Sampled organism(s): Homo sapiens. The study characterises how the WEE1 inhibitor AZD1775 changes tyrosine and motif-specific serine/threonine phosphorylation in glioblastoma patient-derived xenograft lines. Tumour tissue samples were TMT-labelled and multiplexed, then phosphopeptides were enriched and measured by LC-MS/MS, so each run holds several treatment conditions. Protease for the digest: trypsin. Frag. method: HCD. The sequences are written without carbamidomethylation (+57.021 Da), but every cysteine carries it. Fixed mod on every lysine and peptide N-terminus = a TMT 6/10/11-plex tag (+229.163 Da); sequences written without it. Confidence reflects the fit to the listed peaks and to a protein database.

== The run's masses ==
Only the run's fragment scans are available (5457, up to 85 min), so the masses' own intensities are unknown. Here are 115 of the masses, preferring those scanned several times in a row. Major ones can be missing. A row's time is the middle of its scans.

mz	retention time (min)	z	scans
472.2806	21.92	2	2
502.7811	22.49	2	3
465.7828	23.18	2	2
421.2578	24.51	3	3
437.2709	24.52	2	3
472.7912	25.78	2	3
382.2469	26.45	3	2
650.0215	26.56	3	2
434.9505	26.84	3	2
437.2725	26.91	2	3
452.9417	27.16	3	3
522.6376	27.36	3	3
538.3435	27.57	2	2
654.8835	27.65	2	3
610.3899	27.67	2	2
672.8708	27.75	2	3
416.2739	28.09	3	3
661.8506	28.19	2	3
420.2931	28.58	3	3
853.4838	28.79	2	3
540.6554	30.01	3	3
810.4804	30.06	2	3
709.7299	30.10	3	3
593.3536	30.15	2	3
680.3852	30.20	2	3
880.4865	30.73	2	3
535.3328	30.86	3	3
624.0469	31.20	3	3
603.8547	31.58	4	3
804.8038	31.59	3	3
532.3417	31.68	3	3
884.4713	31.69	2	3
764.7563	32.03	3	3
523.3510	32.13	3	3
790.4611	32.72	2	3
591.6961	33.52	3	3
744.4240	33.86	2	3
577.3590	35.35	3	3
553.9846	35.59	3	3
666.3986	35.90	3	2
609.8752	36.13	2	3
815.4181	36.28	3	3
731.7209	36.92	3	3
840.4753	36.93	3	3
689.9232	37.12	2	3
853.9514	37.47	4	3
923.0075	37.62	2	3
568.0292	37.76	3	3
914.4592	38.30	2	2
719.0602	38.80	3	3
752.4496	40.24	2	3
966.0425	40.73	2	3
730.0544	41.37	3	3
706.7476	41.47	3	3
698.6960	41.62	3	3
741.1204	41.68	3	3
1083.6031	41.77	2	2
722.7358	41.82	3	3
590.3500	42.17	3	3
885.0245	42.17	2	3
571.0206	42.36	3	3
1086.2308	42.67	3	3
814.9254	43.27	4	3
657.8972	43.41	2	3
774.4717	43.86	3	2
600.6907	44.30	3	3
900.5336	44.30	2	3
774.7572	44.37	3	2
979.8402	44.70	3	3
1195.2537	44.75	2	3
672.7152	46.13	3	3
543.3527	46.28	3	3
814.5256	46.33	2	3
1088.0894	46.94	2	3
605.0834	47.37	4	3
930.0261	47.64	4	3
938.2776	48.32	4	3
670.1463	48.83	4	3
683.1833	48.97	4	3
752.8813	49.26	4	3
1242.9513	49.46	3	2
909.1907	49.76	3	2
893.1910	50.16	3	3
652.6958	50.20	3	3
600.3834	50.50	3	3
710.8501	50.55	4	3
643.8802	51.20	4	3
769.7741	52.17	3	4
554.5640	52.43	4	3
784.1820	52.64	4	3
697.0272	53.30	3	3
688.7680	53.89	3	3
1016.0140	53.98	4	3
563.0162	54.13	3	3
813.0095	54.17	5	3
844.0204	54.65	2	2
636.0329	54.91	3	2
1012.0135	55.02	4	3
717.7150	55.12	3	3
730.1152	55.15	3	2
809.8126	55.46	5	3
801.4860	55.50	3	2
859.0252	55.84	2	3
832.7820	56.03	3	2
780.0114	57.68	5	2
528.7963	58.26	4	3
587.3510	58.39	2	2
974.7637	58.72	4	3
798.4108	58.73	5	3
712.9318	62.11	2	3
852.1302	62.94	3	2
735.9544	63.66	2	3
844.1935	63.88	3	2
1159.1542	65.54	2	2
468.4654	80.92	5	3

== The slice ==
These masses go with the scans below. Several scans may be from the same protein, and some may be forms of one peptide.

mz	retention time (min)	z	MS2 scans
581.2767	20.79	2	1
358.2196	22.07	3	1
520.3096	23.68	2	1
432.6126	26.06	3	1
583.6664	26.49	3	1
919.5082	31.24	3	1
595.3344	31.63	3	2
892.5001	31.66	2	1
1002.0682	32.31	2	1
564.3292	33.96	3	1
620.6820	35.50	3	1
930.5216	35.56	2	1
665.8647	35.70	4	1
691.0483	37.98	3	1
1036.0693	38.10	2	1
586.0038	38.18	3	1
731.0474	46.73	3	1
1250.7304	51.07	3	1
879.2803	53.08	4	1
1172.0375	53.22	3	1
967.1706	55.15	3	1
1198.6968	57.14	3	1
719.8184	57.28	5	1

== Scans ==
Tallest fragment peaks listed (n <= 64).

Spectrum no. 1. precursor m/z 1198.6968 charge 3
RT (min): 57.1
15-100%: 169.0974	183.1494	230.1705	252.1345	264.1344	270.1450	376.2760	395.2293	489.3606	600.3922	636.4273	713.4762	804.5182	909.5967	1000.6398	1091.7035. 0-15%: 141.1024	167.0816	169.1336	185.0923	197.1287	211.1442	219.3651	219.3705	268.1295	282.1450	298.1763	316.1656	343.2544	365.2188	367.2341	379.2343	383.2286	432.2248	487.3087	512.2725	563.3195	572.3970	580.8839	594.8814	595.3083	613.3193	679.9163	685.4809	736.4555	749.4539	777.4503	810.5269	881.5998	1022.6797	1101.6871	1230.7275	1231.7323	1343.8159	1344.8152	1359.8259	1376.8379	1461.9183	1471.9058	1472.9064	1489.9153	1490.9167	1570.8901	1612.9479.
Candidate sequences:
  LGSLLPVLS(+79.97)PTSLPSPLPATLETPVPAFLK (prob. 0.95)
Assignments: int. PA-CO (141.10), int. PS-H2O (167.08), int. PA (169.10), int. PV-CO (169.13), int. LP-CO (183.15), int. PS (185.09), int. PV (197.13), int. LP (211.14), intact tag (230.17), int. PAT-H2O (252.13), int. PSP-H2O (264.13), int. PAT (270.15), int. PSP (282.15), int. SLP (298.18), int. PAF (316.17), b1+ (343.25), int. PVPA (365.22), y1+ (376.28), int. PLPA (379.23), int. LPAT (383.23), int. LPSP (395.23), b3+ (487.31), y2+ (489.36), int. PATLE (512.27), int. PSPLPA (563.32), a4+ (572.40), b4+ (600.39), int. PATLET (613.32), y3+ (636.43), a5+ (685.48), b5+ (713.48), y12-H2O++ (749.45), y5+ (804.52), b6+ (810.53), a7+ (881.60), b7+ (909.60), y7+ (1000.64), b8+ (1022.68), b9-H3PO4+ (1091.70), y8+ (1101.69), y9+ (1230.73), y9+ 13C (1231.73), y10+ (1343.82), b12-H3PO4+ (1376.84), b13-H3PO4+ (1489.92), b13-H3PO4+ 13C (1490.92), y13+ (1612.95)

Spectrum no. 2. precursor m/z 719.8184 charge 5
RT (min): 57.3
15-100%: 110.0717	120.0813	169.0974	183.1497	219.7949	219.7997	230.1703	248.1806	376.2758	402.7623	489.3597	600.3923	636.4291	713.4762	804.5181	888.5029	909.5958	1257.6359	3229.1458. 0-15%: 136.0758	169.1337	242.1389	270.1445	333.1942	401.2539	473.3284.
Candidate sequences:
  LGSLLPVLS(+79.97)PTSLPSPLPATLETPVPAFLK picked at isotope +1 (prob. 0.45)
  LGSLLPVLSPTSLPS(+79.97)PLPATLETPVPAFLK picked at isotope +1 (prob. 0.10)
  something unlisted (prob. 0.45)
Assignments (first sequence): immonium F (120.08), int. PA (169.10), intact tag (230.17), int. PAT (270.14), y1+ (376.28), y5++ (402.76), y2+ (489.36), b4+ (600.39), y3+ (636.43), b5+ (713.48), y5+ (804.52), b7+ (909.60)

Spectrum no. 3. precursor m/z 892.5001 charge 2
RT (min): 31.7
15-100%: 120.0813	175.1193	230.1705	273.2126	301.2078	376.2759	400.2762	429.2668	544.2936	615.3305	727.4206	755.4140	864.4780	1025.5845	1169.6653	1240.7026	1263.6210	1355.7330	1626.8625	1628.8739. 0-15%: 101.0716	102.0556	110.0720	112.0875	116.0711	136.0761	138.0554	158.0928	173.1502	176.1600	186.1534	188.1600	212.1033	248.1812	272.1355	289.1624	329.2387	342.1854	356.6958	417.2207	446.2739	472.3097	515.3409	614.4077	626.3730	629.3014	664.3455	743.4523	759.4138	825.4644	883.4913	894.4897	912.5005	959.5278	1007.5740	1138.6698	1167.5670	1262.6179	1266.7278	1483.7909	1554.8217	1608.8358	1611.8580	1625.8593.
Candidate sequences:
  AQDAPLSLLQTQGGR (prob. 0.99)
Assignments: immonium Q (101.07), immonium R-NH3 (112.09), y1-NH3+ (158.09), y1+ (175.12), intact tag (230.17), y3-NH3+ (272.14), a1+ (273.21), y3+ (289.16), b1+ (301.21), y4+ (417.22), b2+ (429.27), b3+ (544.29), b4+ (615.33), y6-NH3+ (629.30), y7+ (759.41), b6+ (825.46), parent-H2O++ (883.49), b7-H2O+ (894.49), b7+ (912.50), y9+ (959.53), b8-H2O+ (1007.57), b8+ (1025.58), b9+ (1138.67), y11+ (1169.67), y12+ (1240.70), b10+ (1266.73), y13+ (1355.73), y14+ (1483.79)

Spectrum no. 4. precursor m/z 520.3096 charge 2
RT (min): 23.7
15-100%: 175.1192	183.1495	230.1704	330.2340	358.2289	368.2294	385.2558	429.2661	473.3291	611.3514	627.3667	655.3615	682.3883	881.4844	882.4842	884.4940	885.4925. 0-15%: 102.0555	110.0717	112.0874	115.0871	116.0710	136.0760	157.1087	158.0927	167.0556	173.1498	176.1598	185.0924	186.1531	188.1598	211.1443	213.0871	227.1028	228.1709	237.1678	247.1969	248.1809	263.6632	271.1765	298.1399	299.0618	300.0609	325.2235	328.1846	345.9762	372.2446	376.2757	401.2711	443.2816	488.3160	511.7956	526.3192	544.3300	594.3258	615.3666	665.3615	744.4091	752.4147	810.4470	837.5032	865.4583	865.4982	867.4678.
Candidate sequences:
  QAPEPLR (prob. 0.99)
Assignments: immonium E (102.06), immonium R-NH3 (112.09), y1-H2O+ (157.11), y1-NH3+ (158.09), y1+ (175.12), int. PL-CO (183.15), int. PL (211.14), int. PE (227.10), intact tag (230.17), y2-NH3+ (271.18), int. APE (298.14), a1+ (330.23), b1+ (358.23), y3-NH3+ (368.23), y3+ (385.26), a2+ (401.27), b2+ (429.27), parent-NH3++ (511.80), b3+ (526.32), y5-NH3+ (594.33), y5+ (611.35), a4+ (627.37), b4+ (655.36), y6-NH3+ (665.36), y6+ (682.39), b5+ (752.41), a6+ (837.50), b6+ (865.50)

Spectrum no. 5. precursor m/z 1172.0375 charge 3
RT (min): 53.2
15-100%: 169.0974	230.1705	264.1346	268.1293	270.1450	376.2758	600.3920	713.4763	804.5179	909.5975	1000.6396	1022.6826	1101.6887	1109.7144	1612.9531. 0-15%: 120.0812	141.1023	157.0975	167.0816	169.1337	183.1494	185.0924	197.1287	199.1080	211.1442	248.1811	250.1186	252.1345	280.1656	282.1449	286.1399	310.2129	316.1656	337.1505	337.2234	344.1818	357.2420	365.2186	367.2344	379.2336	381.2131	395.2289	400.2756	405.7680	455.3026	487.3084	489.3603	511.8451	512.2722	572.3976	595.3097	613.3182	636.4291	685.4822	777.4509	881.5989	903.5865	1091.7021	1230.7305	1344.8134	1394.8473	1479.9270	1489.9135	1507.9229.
Compared with scan 1, the neutral mass is about 79.98 Da lighter. Shared peaks include that scan's y1+, y2+, y3+, y5+, y7+, y8+, y9+ and y13+.
Candidate sequences:
  LGSLLPVLSPTSLPSPLPATLETPVPAFLK (prob. 0.99)
Assignments: immonium F (120.08), int. PA-CO (141.10), int. SP-CO (157.10), int. SP-H2O (167.08), int. PA (169.10), int. PV-CO (169.13), int. LP-CO (183.15), int. SP (185.09), int. PV (197.13), int. PT (199.11), int. LP (211.14), intact tag (230.17), int. PAT-H2O (252.13), int. PSP-H2O (264.13), int. SPT-H2O (268.13), int. PAT (270.15), int. PSP (282.14), int. SPT (286.14), int. LPV (310.21), int. PAF (316.17), int. TLE (344.18), int. PVPA (365.22), y1+ (376.28), int. PLPA (379.23), int. LPSP (395.23), b2+ (400.28), b3+ (487.31), y2+ (489.36), int. PATLE (512.27), a4+ (572.40), b4+ (600.39), int. PATLET (613.32), y3+ (636.43), a5+ (685.48), b5+ (713.48), y5+ (804.52), a7+ (881.60), y6+ (903.59), b7+ (909.60), y7+ (1000.64), b8+ (1022.68), b9-H2O+ (1091.70), y8+ (1101.69), b9+ (1109.71), y9+ (1230.73), b12+ (1394.85), a13+ (1479.93), b13-H2O+ (1489.91), b13+ (1507.92), y13+ (1612.95)

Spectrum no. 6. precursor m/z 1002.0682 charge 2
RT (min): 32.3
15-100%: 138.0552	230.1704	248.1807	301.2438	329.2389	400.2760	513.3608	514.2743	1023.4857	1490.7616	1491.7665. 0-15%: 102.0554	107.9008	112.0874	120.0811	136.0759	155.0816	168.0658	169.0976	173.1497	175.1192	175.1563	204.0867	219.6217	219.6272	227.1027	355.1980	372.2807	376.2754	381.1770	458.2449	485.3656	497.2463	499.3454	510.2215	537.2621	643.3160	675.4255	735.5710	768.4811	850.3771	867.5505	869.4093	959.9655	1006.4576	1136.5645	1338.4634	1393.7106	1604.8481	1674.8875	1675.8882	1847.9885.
Candidate sequences:
  VAIPASVLPGPEEPGGQR (prob. 0.90)
Assignments: immonium E (102.06), immonium R-NH3 (112.09), int. PG (155.08), int. PA (169.10), y1+ (175.12), int. PE (227.10), intact tag (230.17), a1+ (301.24), b1+ (329.24), int. PASV (355.20), a2+ (372.28), int. PGPE (381.18), b2+ (400.28), a3+ (485.37), y5-NH3+ (497.25), int. PGPEE (510.22), b3+ (513.36), y5+ (514.27), y6+ (643.32), b6+ (768.48), b7+ (867.55), y8+ (869.41), y10-NH3+ (1006.46), y10+ (1023.49), y11+ (1136.56), y14+ (1393.71), y15+ (1490.76), y17+ (1674.89), y17+ 13C (1675.89)

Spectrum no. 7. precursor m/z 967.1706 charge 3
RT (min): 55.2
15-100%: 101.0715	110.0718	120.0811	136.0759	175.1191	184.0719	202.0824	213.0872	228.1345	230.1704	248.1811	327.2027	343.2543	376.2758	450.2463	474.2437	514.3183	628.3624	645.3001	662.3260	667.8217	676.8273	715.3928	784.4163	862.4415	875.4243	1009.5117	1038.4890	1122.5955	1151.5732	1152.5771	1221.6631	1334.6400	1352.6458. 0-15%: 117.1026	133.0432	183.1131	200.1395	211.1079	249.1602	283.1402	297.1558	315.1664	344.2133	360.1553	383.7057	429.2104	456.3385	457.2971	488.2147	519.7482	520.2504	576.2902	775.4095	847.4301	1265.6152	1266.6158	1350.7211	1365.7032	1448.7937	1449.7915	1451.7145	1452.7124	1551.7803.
Candidate sequences:
  NLGNSCYLNSVVQVLFSIPDFQR (prob. 0.99)
Assignments: immonium Q (101.07), immonium F (120.08), immonium C(cam) (133.04), immonium Y (136.08), y1+ (175.12), int. NS-H2O (184.07), int. LN-CO (200.14), int. NS (202.08), int. PD (213.09), int. LN (228.13), intact tag (230.17), y4++ (283.14), int. LNS-H2O (297.16), int. LNS (315.17), int. VVQ (327.20), b1+ (344.21), int. PDF (360.16), y3+ (450.25), b2+ (457.30), int. PDFQ (488.21), b3+ (514.32), b4+ (628.36), y5-NH3+ (645.30), y5+ (662.33), b5+ (715.39), y6+ (775.41), a6+ (847.43), y7+ (862.44), b6+ (875.42), y8+ (1009.51), b7+ (1038.49), y9+ (1122.60), b8+ (1151.57), b8+ 13C (1152.58), y10+ (1221.66), b9+ (1265.62), b10-H2O+ (1334.64), b10+ (1352.65), y12+ (1448.79), y12+ 13C (1449.79), b11+ (1451.71), b11+ 13C (1452.71)

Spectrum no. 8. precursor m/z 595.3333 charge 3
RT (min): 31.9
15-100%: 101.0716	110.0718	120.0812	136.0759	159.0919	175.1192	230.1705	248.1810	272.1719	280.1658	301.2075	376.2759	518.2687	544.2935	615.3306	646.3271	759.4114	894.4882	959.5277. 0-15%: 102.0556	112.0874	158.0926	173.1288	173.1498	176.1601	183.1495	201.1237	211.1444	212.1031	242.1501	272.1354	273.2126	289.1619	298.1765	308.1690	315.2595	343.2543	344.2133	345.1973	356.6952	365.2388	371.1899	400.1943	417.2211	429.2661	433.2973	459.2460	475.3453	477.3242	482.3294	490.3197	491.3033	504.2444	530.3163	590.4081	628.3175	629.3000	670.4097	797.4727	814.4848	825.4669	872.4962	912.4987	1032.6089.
Same neutral mass as scan 3, in a different charge state and at about the same time. The peaks in common include that scan's b4+, b6+, b7+, y1+, y3+, y4+, y7+ and y9+.
Candidate sequences:
  AQDAPLSLLQTQGGR (prob. 0.99)
Assignments: immonium Q (101.07), immonium R-NH3 (112.09), y1-NH3+ (158.09), int. LS-CO (173.13), y1+ (175.12), int. PL-CO (183.15), int. LS (201.12), int. PL (211.14), intact tag (230.17), int. LQ (242.15), y3-NH3+ (272.14), a1+ (273.21), int. PLS-H2O (280.17), y3+ (289.16), int. PLS (298.18), b1+ (301.21), y4-NH3+ (400.19), y4+ (417.22), b2+ (429.27), y5+ (518.27), b3+ (544.29), b4+ (615.33), y6-H2O+ (628.32), y6-NH3+ (629.30), y6+ (646.33), y7+ (759.41), a6+ (797.47), b6+ (825.47), y8+ (872.50), b7-H2O+ (894.49), b7+ (912.50), y9+ (959.53)

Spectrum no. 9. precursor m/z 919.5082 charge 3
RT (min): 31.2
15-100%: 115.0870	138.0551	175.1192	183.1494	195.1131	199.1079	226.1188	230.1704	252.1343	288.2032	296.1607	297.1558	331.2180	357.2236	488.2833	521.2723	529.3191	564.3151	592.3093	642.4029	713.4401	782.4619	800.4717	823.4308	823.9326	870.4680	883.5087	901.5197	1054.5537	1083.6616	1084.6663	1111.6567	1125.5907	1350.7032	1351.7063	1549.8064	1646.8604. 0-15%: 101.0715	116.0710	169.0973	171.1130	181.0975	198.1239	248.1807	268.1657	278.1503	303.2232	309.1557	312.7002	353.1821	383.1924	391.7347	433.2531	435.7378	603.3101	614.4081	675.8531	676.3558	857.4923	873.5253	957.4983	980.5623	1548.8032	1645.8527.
Candidate sequences:
  TPTLASTPIPPTPQAPSPAVDAEIR (prob. 0.99)
Assignments: immonium Q (101.07), int. AP (169.10), int. AV (171.11), y1+ (175.12), int. PT-H2O (181.10), int. PP (195.11), int. PQ-CO (198.12), int. PT (199.11), int. PQ (226.12), intact tag (230.17), int. PAV (268.17), int. PPT-H2O (278.15), y2+ (288.20), int. PPT (296.16), int. PQA (297.16), a1+ (303.22), b1+ (331.22), int. APSP (353.18), int. PAVD (383.19), y8++ (435.74), y4+ (488.28), int. PPTPQ (521.27), b3+ (529.32), int. PPTPQA (592.31), y5+ (603.31), a4+ (614.41), b4+ (642.40), y13++ (675.85), y13++ 13C (676.36), b5+ (713.44), b6-H2O+ (782.46), b6+ (800.47), y16++ (823.43), y16++ 13C (823.93), y8+ (870.47), a7+ (873.53), b7-H2O+ (883.51), b7+ (901.52), y9+ (957.50), b8-H2O+ (980.56), y10+ (1054.55), a9+ (1083.66), b9+ (1111.66), y11+ (1125.59), y13+ (1350.70), y13+ 13C (1351.71), y15+ (1548.80), y15+ 13C (1549.81), y16+ (1645.85)

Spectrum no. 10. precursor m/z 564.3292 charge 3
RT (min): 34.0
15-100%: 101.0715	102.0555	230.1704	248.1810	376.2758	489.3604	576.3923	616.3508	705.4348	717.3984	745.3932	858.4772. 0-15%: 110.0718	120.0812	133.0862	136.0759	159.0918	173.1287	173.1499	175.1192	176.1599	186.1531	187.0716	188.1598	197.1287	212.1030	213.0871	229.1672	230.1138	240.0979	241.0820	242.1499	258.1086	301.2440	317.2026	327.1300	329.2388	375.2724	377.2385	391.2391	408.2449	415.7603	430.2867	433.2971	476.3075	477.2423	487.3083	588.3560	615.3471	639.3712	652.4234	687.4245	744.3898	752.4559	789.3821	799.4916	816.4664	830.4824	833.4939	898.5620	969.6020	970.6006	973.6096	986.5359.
Candidate sequences:
  SLGEEIQESLK (prob. 0.99)
Assignments: immonium Q (101.07), immonium E (102.06), int. GE (187.07), int. QE-CO (230.11), intact tag (230.17), int. QE-H2O (240.10), int. IQ (242.15), int. QE (258.11), b1+ (317.20), y1+ (376.28), y5-H2O++ (408.24), b2+ (430.29), b3+ (487.31), y2+ (489.36), y3+ (576.39), a4+ (588.36), b4+ (616.35), y4-H2O+ (687.42), y4+ (705.43), a5+ (717.40), b5+ (745.39), y5-NH3+ (816.47), a6+ (830.48), y5+ (833.49), b6+ (858.48), b7+ (986.54)

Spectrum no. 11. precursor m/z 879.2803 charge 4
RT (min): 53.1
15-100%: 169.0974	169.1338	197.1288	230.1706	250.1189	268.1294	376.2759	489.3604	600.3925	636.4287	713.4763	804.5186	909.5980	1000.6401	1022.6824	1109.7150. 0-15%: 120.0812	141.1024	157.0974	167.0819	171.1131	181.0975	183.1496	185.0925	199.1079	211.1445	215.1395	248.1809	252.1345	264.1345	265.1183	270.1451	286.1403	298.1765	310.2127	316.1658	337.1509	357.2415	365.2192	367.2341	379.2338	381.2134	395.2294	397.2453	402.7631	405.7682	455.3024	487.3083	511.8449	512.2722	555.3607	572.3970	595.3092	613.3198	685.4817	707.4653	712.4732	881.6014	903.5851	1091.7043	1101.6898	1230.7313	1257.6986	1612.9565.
Same neutral mass as scan 5, in a different charge state and at about the same time. Recurring here: scan 5's y2+, y3+, y5+, y6+, y7+, y8+, y9+ and y13+.
Candidate sequences:
  LGSLLPVLSPTSLPSPLPATLETPVPAFLK (prob. 0.99)
Assignments: immonium F (120.08), int. PA-CO (141.10), int. SP-CO (157.10), int. SP-H2O (167.08), int. PA (169.10), int. PV-CO (169.13), int. PT-CO (171.11), int. PT-H2O (181.10), int. LP-CO (183.15), int. SP (185.09), int. PV (197.13), int. PT (199.11), int. LP (211.14), int. TL (215.14), intact tag (230.17), int. PAT-H2O (252.13), int. SPT-H2O (268.13), int. PAT (270.15), int. SPT (286.14), int. LSP (298.18), int. LPV (310.21), int. PAF (316.17), int. PVPA (365.22), y1+ (376.28), int. PLPA (379.23), int. LPSP (395.23), int. PVLS (397.25), y5++ (402.76), b3+ (487.31), y2+ (489.36), int. PATLE (512.27), a4+ (572.40), b4+ (600.39), int. PATLET (613.32), y3+ (636.43), a5+ (685.48), y4+ (707.47), b5+ (713.48), y5+ (804.52), a7+ (881.60), y6+ (903.59), b7+ (909.60), y7+ (1000.64), b8+ (1022.68), b9-H2O+ (1091.70), y8+ (1101.69), b9+ (1109.72), y9+ (1230.73), y13+ (1612.96)

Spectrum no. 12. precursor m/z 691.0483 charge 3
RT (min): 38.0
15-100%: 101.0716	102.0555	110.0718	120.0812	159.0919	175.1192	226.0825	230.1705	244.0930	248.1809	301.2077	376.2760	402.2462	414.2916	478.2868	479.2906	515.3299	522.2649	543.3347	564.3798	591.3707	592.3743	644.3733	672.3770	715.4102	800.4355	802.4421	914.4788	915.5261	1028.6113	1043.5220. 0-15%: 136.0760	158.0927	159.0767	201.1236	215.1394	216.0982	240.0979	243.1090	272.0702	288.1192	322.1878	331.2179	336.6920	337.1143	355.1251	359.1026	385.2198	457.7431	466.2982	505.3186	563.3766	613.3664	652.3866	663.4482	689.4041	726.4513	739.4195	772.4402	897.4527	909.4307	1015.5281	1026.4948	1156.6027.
Candidate sequences:
  ALEEQNELLSAELGGLR (prob. 0.99)
Assignments: immonium Q (101.07), immonium E (102.06), y1-NH3+ (158.09), int. SA (159.08), y1+ (175.12), int. LS (201.12), int. NE-CO (216.10), int. NE-H2O (226.08), intact tag (230.17), int. QN (243.11), int. NE (244.09), int. SAE (288.12), b1+ (301.21), y4-NH3+ (385.22), y4+ (402.25), b2+ (414.29), y5+ (515.33), b3+ (543.33), y6+ (644.37), b4+ (672.38), y7+ (715.41), a5+ (772.44), b5+ (800.44), y8+ (802.44), b6-NH3+ (897.45), b6+ (914.48), y9+ (915.53), a7+ (1015.53), b7-NH3+ (1026.49), y10+ (1028.61), b7+ (1043.52), b8+ (1156.60)

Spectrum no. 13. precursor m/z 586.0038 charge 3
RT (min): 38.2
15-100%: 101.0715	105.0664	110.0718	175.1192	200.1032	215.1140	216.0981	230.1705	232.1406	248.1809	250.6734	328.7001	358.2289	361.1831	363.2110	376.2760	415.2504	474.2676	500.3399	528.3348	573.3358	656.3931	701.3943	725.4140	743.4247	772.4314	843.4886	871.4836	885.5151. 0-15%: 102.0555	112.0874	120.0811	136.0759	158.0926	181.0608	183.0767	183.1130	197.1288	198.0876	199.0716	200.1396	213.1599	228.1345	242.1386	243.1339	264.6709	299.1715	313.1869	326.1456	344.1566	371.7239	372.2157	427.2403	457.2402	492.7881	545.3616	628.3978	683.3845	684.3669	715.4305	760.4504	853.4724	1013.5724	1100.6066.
Candidate sequences:
  QGLQSQIAQVLEGR (prob. 0.99)
Assignments: immonium Q (101.07), immonium E (102.06), immonium R-NH3 (112.09), y1-NH3+ (158.09), y1+ (175.12), int. QS-H2O (198.09), int. AQ (200.10), int. QV-CO (200.14), int. VL (213.16), y2-NH3+ (215.11), int. QS (216.10), int. QV (228.13), intact tag (230.17), y2+ (232.14), int. LE (243.13), int. GLQ (299.17), int. QIA (313.19), y3-NH3+ (344.16), b1+ (358.23), y3+ (361.18), b2+ (415.25), y4-NH3+ (457.24), y4+ (474.27), a3+ (500.34), b3+ (528.33), y5+ (573.34), a4+ (628.40), b4+ (656.39), y6-H2O+ (683.38), y6-NH3+ (684.37), y6+ (701.39), a5+ (715.43), b5-H2O+ (725.41), b5+ (743.42), y7+ (772.43), a6+ (843.49), b6-H2O+ (853.47), b6+ (871.48), y8+ (885.52), y9+ (1013.57), y10+ (1100.61)

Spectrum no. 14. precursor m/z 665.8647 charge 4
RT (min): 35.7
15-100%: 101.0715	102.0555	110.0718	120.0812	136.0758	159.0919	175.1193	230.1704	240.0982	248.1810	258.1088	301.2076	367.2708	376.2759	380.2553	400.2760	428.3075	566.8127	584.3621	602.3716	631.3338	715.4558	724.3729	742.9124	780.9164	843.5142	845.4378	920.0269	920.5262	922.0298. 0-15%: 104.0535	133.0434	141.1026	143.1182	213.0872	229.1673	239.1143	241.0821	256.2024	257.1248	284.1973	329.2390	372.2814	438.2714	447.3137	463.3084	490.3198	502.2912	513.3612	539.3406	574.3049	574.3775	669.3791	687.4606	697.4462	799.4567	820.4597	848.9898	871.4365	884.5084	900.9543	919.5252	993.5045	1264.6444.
Candidate sequences:
  VVSSLQQEIWEEEDLNRK (prob. 0.99)
Assignments: immonium Q (101.07), immonium E (102.06), immonium W (159.09), intact tag (230.17), b1+ (329.24), y1+ (376.28), y4++ (380.26), b2+ (428.31), y6++ (502.29), y7++ (566.81), a4+ (574.38), b4-H2O+ (584.36), b4+ (602.37), y8++ (631.33), a5+ (687.46), b5-H2O+ (697.45), b5+ (715.46), y9++ (724.37), y10++ (780.92), b6+ (843.51), y11++ (845.44), y12-NH3++ (900.95)

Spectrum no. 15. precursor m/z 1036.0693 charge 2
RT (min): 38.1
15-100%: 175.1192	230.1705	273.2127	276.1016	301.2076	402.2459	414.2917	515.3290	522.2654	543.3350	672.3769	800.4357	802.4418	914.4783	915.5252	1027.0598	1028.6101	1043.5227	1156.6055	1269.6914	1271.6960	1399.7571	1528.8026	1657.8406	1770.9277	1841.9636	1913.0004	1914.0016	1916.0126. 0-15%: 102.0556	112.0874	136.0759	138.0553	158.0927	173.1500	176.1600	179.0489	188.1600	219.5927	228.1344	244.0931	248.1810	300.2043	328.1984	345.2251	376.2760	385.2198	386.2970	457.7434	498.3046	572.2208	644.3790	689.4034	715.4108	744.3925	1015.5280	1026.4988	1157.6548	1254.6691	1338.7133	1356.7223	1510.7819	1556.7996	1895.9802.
Same neutral mass as scan 12, at another charge and at about the same time. Recurring here: that scan's y1+, y4+, y5+, y6+, y7+, y8+, y9+ and y10+.
Candidate sequences:
  ALEEQNELLSAELGGLR (prob. 0.99)
Assignments: immonium E (102.06), immonium R-NH3 (112.09), y1-NH3+ (158.09), y1+ (175.12), int. LGG (228.13), intact tag (230.17), int. NE (244.09), a1+ (273.21), b1+ (301.21), y3-NH3+ (328.20), y3+ (345.23), y4-NH3+ (385.22), a2+ (386.30), y4+ (402.25), b2+ (414.29), y5-NH3+ (498.30), y5+ (515.33), b3+ (543.34), y6+ (644.38), b4+ (672.38), y7+ (715.41), b5+ (800.44), y8+ (802.44), b6+ (914.48), y9+ (915.53), a7+ (1015.53), b7-NH3+ (1026.50), parent-H2O++ (1027.06), y10+ (1028.61), b7+ (1043.52), b8+ (1156.61), y11+ (1157.65), y12-NH3+ (1254.67), b9+ (1269.69), y12+ (1271.70), b10-H2O+ (1338.71), b10+ (1356.72), y13+ (1399.76), y14-H2O+ (1510.78), y14+ (1528.80), b12+ (1556.80), y15+ (1657.84), y16+ (1770.93)

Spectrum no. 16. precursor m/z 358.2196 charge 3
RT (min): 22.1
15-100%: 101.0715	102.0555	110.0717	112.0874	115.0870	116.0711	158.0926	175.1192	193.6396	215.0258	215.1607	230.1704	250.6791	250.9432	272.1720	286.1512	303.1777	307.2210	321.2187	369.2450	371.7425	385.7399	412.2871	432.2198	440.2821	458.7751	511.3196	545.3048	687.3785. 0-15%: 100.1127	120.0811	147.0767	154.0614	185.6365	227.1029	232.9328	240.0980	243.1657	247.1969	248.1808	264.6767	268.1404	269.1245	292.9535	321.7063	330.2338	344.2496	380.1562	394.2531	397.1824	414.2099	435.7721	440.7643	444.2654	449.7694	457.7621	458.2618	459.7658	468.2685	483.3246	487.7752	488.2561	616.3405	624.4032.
Candidate sequences:
  RAALEQR (prob. 0.99)
Assignments: immonium Q (101.07), immonium E (102.06), immonium R-NH3 (112.09), y1-NH3+ (158.09), y1+ (175.12), b1++ (193.64), intact tag (230.17), b3++ (264.68), y2-NH3+ (286.15), y2+ (303.18), b4++ (321.22), b5++ (385.74), y3-H2O+ (414.21), y3+ (432.22), b2-NH3+ (440.28), b6-H2O++ (440.76), b6++ (449.77), b3-NH3+ (511.32), y4+ (545.30), y5+ (616.34), b4-NH3+ (624.40), y6+ (687.38)

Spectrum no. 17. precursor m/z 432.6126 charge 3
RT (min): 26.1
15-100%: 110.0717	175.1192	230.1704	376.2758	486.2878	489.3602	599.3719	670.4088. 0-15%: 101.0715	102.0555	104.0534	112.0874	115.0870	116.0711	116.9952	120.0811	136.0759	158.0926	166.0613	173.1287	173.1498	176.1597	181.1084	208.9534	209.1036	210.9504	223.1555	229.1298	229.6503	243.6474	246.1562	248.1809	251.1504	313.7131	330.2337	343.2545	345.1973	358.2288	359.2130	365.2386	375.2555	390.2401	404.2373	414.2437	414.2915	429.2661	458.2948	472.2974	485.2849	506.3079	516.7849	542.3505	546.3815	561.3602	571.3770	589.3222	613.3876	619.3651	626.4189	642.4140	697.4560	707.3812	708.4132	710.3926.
Candidate sequences:
  QQLAHLK (prob. 0.99)
Assignments: immonium Q (101.07), immonium H (110.07), int. AH-CO (181.11), int. AH (209.10), int. HL-CO (223.16), intact tag (230.17), int. HL (251.15), y3++ (313.71), a1+ (330.23), b1+ (358.23), y1+ (376.28), b5++ (404.24), a2+ (458.29), b2+ (486.29), y2+ (489.36), a3+ (571.38), b3+ (599.37), y3+ (626.42), a4+ (642.41), b4+ (670.41), y4+ (697.46)

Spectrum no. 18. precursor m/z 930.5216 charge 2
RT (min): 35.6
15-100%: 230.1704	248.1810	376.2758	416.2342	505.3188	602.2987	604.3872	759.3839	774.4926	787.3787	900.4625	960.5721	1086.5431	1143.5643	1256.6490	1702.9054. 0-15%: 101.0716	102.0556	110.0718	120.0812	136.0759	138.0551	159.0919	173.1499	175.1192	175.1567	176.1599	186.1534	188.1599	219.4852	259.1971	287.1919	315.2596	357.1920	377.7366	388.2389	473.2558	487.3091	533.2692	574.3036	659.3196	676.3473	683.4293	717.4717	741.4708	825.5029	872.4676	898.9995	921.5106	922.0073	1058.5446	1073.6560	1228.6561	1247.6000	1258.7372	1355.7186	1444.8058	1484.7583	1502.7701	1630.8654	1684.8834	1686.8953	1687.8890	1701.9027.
Candidate sequences:
  GEGEGQIWGLVEK (prob. 0.99)
Assignments: immonium Q (101.07), immonium E (102.06), immonium W (159.09), intact tag (230.17), a1+ (259.20), b1+ (287.19), int. IWG (357.19), y1+ (376.28), a2+ (388.24), b2+ (416.23), b3+ (473.26), y2-H2O+ (487.31), y2+ (505.32), a4+ (574.30), b4+ (602.30), y3+ (604.39), b5+ (659.32), y4+ (717.47), a6+ (759.38), y5+ (774.49), b6+ (787.38), a7+ (872.47), b7+ (900.46), parent-H2O++ (921.51), parent-NH3++ (922.01), y6+ (960.57), a8+ (1058.54), y7+ (1073.66), b8+ (1086.54), b9+ (1143.56), a10+ (1228.66), b10+ (1256.65), y9+ (1258.74), b11+ (1355.72), y11+ (1444.81), b12+ (1484.76)

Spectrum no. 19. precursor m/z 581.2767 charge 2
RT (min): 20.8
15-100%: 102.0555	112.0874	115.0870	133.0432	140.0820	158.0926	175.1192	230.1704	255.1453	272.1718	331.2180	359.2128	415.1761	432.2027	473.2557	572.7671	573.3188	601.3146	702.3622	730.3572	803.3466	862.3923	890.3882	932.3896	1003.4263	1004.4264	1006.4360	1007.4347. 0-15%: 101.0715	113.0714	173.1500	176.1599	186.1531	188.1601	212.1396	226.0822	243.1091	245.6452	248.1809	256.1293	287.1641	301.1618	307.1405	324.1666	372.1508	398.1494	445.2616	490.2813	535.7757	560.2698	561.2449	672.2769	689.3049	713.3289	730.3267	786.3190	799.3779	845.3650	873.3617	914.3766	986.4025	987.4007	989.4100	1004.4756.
Candidate sequences:
  ENQECPR (prob. 0.90)
Assignments: immonium Q (101.07), immonium E (102.06), immonium R-NH3 (112.09), immonium C(cam) (133.04), y1-NH3+ (158.09), y1+ (175.12), intact tag (230.17), int. NQ (243.11), y2-NH3+ (255.15), y2+ (272.17), a1+ (331.22), b1+ (359.21), int. NQE (372.15), y3-NH3+ (415.18), y3+ (432.20), a2+ (445.26), b2+ (473.26), y4+ (561.24), parent-NH3++ (572.77), a3+ (573.32), b3+ (601.31), y5-NH3+ (672.28), y5+ (689.30), a4+ (702.36), b4-NH3+ (713.33), b4+ (730.36), y6-NH3+ (786.32), y6+ (803.35), a5+ (862.39), b5-NH3+ (873.36), b5+ (890.39)

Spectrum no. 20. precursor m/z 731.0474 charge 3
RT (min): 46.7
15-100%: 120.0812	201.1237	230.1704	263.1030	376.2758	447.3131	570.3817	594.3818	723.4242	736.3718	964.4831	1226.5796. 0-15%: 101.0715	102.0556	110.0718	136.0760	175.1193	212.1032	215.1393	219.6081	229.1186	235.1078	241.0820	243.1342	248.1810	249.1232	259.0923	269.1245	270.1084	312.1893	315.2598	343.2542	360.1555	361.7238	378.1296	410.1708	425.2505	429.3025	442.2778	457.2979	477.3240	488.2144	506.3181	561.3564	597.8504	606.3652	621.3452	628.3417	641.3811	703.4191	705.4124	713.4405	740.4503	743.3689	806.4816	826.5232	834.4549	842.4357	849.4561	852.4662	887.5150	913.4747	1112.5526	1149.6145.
Candidate sequences:
  LYDDIDFDIEEFAK (prob. 0.99)
Assignments: immonium E (102.06), immonium F (120.08), immonium Y (136.08), int. DI-CO (201.12), int. IE-CO (215.14), int. DI (229.12), intact tag (230.17), int. DF-CO (235.11), int. EE-H2O (241.08), int. IE (243.13), int. EE (259.09), int. DF (263.10), a1+ (315.26), b1+ (343.25), y1+ (376.28), int. DFD (378.13), y2-H2O+ (429.30), y2+ (447.31), b2+ (506.32), y3+ (594.38), b3+ (621.35), y4-H2O+ (705.41), y4+ (723.42), b4+ (736.37), y5-H2O+ (834.45), b5+ (849.46), y5+ (852.47), b6+ (964.48), b8+ (1226.58)

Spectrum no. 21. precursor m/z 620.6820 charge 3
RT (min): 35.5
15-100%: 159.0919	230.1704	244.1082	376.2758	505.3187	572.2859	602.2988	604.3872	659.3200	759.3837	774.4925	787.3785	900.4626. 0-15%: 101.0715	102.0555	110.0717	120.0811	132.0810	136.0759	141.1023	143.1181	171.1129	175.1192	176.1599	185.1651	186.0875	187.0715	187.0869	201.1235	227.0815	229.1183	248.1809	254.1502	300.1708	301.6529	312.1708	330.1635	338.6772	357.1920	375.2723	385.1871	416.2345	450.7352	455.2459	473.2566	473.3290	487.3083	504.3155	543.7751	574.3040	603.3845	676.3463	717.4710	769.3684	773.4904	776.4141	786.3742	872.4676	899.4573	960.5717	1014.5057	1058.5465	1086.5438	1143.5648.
The same neutral mass as scan 18, in a different charge state and at about the same time. The peaks in common include that scan's b8+, b9+, y1+, y2+, y3+, y4+, y5+ and y6+.
Candidate sequences:
  GEGEGQIWGLVEK (prob. 0.99)
Assignments: immonium Q (101.07), immonium E (102.06), int. GL-CO (143.12), immonium W (159.09), int. GL (171.11), int. GQ (186.09), int. EG (187.07), int. VE-CO (201.12), int. VE (229.12), intact tag (230.17), int. WG (244.11), int. IW (300.17), int. IWG (357.19), y1+ (376.28), b2+ (416.23), b3-H2O+ (455.25), b3+ (473.26), y2-H2O+ (487.31), y2+ (505.32), a4+ (574.30), b4+ (602.30), y3+ (604.39), b5+ (659.32), y4+ (717.47), a6+ (759.38), b6-H2O+ (769.37), y5+ (774.49), b6+ (787.38), a7+ (872.47), b7+ (900.46), y6+ (960.57), a8+ (1058.55), b8+ (1086.54), b9+ (1143.56)

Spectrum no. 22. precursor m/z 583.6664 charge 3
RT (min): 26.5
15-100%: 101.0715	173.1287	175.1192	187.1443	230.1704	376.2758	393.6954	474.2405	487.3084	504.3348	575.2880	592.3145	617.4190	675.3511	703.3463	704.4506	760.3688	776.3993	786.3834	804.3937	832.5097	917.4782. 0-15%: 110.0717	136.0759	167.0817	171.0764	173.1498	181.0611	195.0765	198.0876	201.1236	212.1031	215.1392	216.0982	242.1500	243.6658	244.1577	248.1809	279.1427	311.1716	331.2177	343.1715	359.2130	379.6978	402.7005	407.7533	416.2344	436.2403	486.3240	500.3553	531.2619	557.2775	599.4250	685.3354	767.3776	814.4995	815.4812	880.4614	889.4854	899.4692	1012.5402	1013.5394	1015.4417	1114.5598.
Candidate sequences:
  EDTQTLQSLQK (prob. 0.99)
Assignments: immonium Q (101.07), int. SL-CO (173.13), int. TL-CO (187.14), int. QS-H2O (198.09), int. SL (201.12), int. TL (215.14), int. QS (216.10), intact tag (230.17), int. LQ (242.15), y2-NH3++ (244.16), a1+ (331.22), b1+ (359.21), y1+ (376.28), y5-H2O++ (407.75), b2+ (474.24), y2-H2O+ (486.32), y2-NH3+ (487.31), y2+ (504.33), b3-H2O+ (557.28), b3+ (575.29), y3+ (617.42), a4+ (675.35), b4-H2O+ (685.34), b4+ (703.35), y4+ (704.45), a5+ (776.40), b5-H2O+ (786.38), b5+ (804.39), y5-H2O+ (814.50), y5-NH3+ (815.48), y5+ (832.51), a6+ (889.49), b6-H2O+ (899.47), b6+ (917.48), b8-H2O+ (1114.56)

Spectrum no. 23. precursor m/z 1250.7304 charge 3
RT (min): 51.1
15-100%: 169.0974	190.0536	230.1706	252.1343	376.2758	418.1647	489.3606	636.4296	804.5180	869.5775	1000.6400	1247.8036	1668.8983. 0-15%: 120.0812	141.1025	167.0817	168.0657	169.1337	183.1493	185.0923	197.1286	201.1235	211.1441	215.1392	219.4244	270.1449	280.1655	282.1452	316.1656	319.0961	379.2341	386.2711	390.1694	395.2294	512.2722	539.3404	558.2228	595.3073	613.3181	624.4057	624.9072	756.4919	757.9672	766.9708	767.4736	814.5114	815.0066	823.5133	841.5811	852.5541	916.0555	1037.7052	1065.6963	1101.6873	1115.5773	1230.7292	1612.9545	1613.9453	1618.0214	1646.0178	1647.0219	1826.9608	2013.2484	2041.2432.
Relative to scan 1, the neutral mass is about 156.10 Da heavier. Recurring here: that scan's y1+, y2+, y3+, y5+, y7+, y8+, y9+ and y13+. Moved by the same mass: scan 1's b4+ to 756.49 (b5+ here), b5+ to 869.58 (b6+ here), b7+ to 1065.70 (b8+ here).
Candidate sequences:
  RLGSLLPVLS(+79.97)PTSLPSPLPATLETPVPAFLK (prob. 0.98)
Assignments: immonium F (120.08), int. PA-CO (141.10), int. PS-H2O (167.08), int. PA (169.10), int. PV-CO (169.13), int. LP-CO (183.15), int. PS (185.09), int. PV (197.13), int. SL (201.12), int. LP (211.14), int. TL (215.14), intact tag (230.17), int. PAT-H2O (252.13), int. PAT (270.14), int. PSP (282.15), int. PAF (316.17), y1+ (376.28), int. PLPA (379.23), b1+ (386.27), int. LPSP (395.23), y2+ (489.36), int. PATLE (512.27), int. PATLET (613.32), b10-H3PO4++ (624.41), y3+ (636.43), b5+ (756.49), b13-H3PO4++ (766.97), b13-H3PO4++ 13C (767.47), y5+ (804.52), b14-H3PO4++ (823.51), a6+ (841.58), b6-NH3+ (852.55), b6+ (869.58), y7+ (1000.64), a8+ (1037.71), b8+ (1065.70), y8+ (1101.69), y9+ (1230.73), b10-H3PO4+ (1247.80), y13+ (1612.95), b14-H3PO4+ (1646.02)

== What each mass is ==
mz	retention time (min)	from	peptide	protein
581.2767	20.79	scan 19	ENQECPR	NES
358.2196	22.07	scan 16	RAALEQR	NES (or a close relative)
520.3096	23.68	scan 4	QAPEPLR	NES
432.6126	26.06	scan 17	QQLAHLK	NES
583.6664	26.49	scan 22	EDTQTLQSLQK	NES
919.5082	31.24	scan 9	TPTLASTPIPPTPQAPSPAVDAEIR	NES
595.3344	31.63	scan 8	AQDAPLSLLQTQGGR	NES
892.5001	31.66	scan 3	AQDAPLSLLQTQGGR	NES
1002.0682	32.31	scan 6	VAIPASVLPGPEEPGGQR	NES
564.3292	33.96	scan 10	SLGEEIQESLK	NES
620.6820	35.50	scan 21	GEGEGQIWGLVEK	NES
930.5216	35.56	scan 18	GEGEGQIWGLVEK	NES
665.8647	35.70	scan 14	VVSSLQQEIWEEEDLNRK	NES
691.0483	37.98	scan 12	ALEEQNELLSAELGGLR	NES
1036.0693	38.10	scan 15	ALEEQNELLSAELGGLR	NES
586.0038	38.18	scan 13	QGLQSQIAQVLEGR	NES
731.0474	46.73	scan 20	LYDDIDFDIEEFAK	CNDP2
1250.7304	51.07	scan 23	RLGSLLPVLS(+79.97)PTSLPSPLPATLETPVPAFLK	NES
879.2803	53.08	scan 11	LGSLLPVLSPTSLPSPLPATLETPVPAFLK	NES
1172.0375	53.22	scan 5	LGSLLPVLSPTSLPSPLPATLETPVPAFLK	NES
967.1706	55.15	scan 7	NLGNSCYLNSVVQVLFSIPDFQR	USP5
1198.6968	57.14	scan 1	LGSLLPVLS(+79.97)PTSLPSPLPATLETPVPAFLK	NES
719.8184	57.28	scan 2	LGSLLPVLS(+79.97)PTSLPSPLPATLETPVPAFLK picked at isotope +1 (only a guess)	NES, if the peptide is right

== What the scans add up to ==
- Scans 1, 3, 4, 5, 6, 8, 9, 10, 11, 12, 13, 14, 15, 16, 17, 18, 19, 21, 22 and 23: 15 peptides of Nestin (NES, P48681). These scans cover residues 28-44, 239-245, 272-292, 343-373, 382-421, 423-429, 434-451, 495-507, 515-532, 548-558, 571-577 and 620-630 of its 1621 residues. 1 of the peptides could also come from a close relative. Scan 2 may belong here too.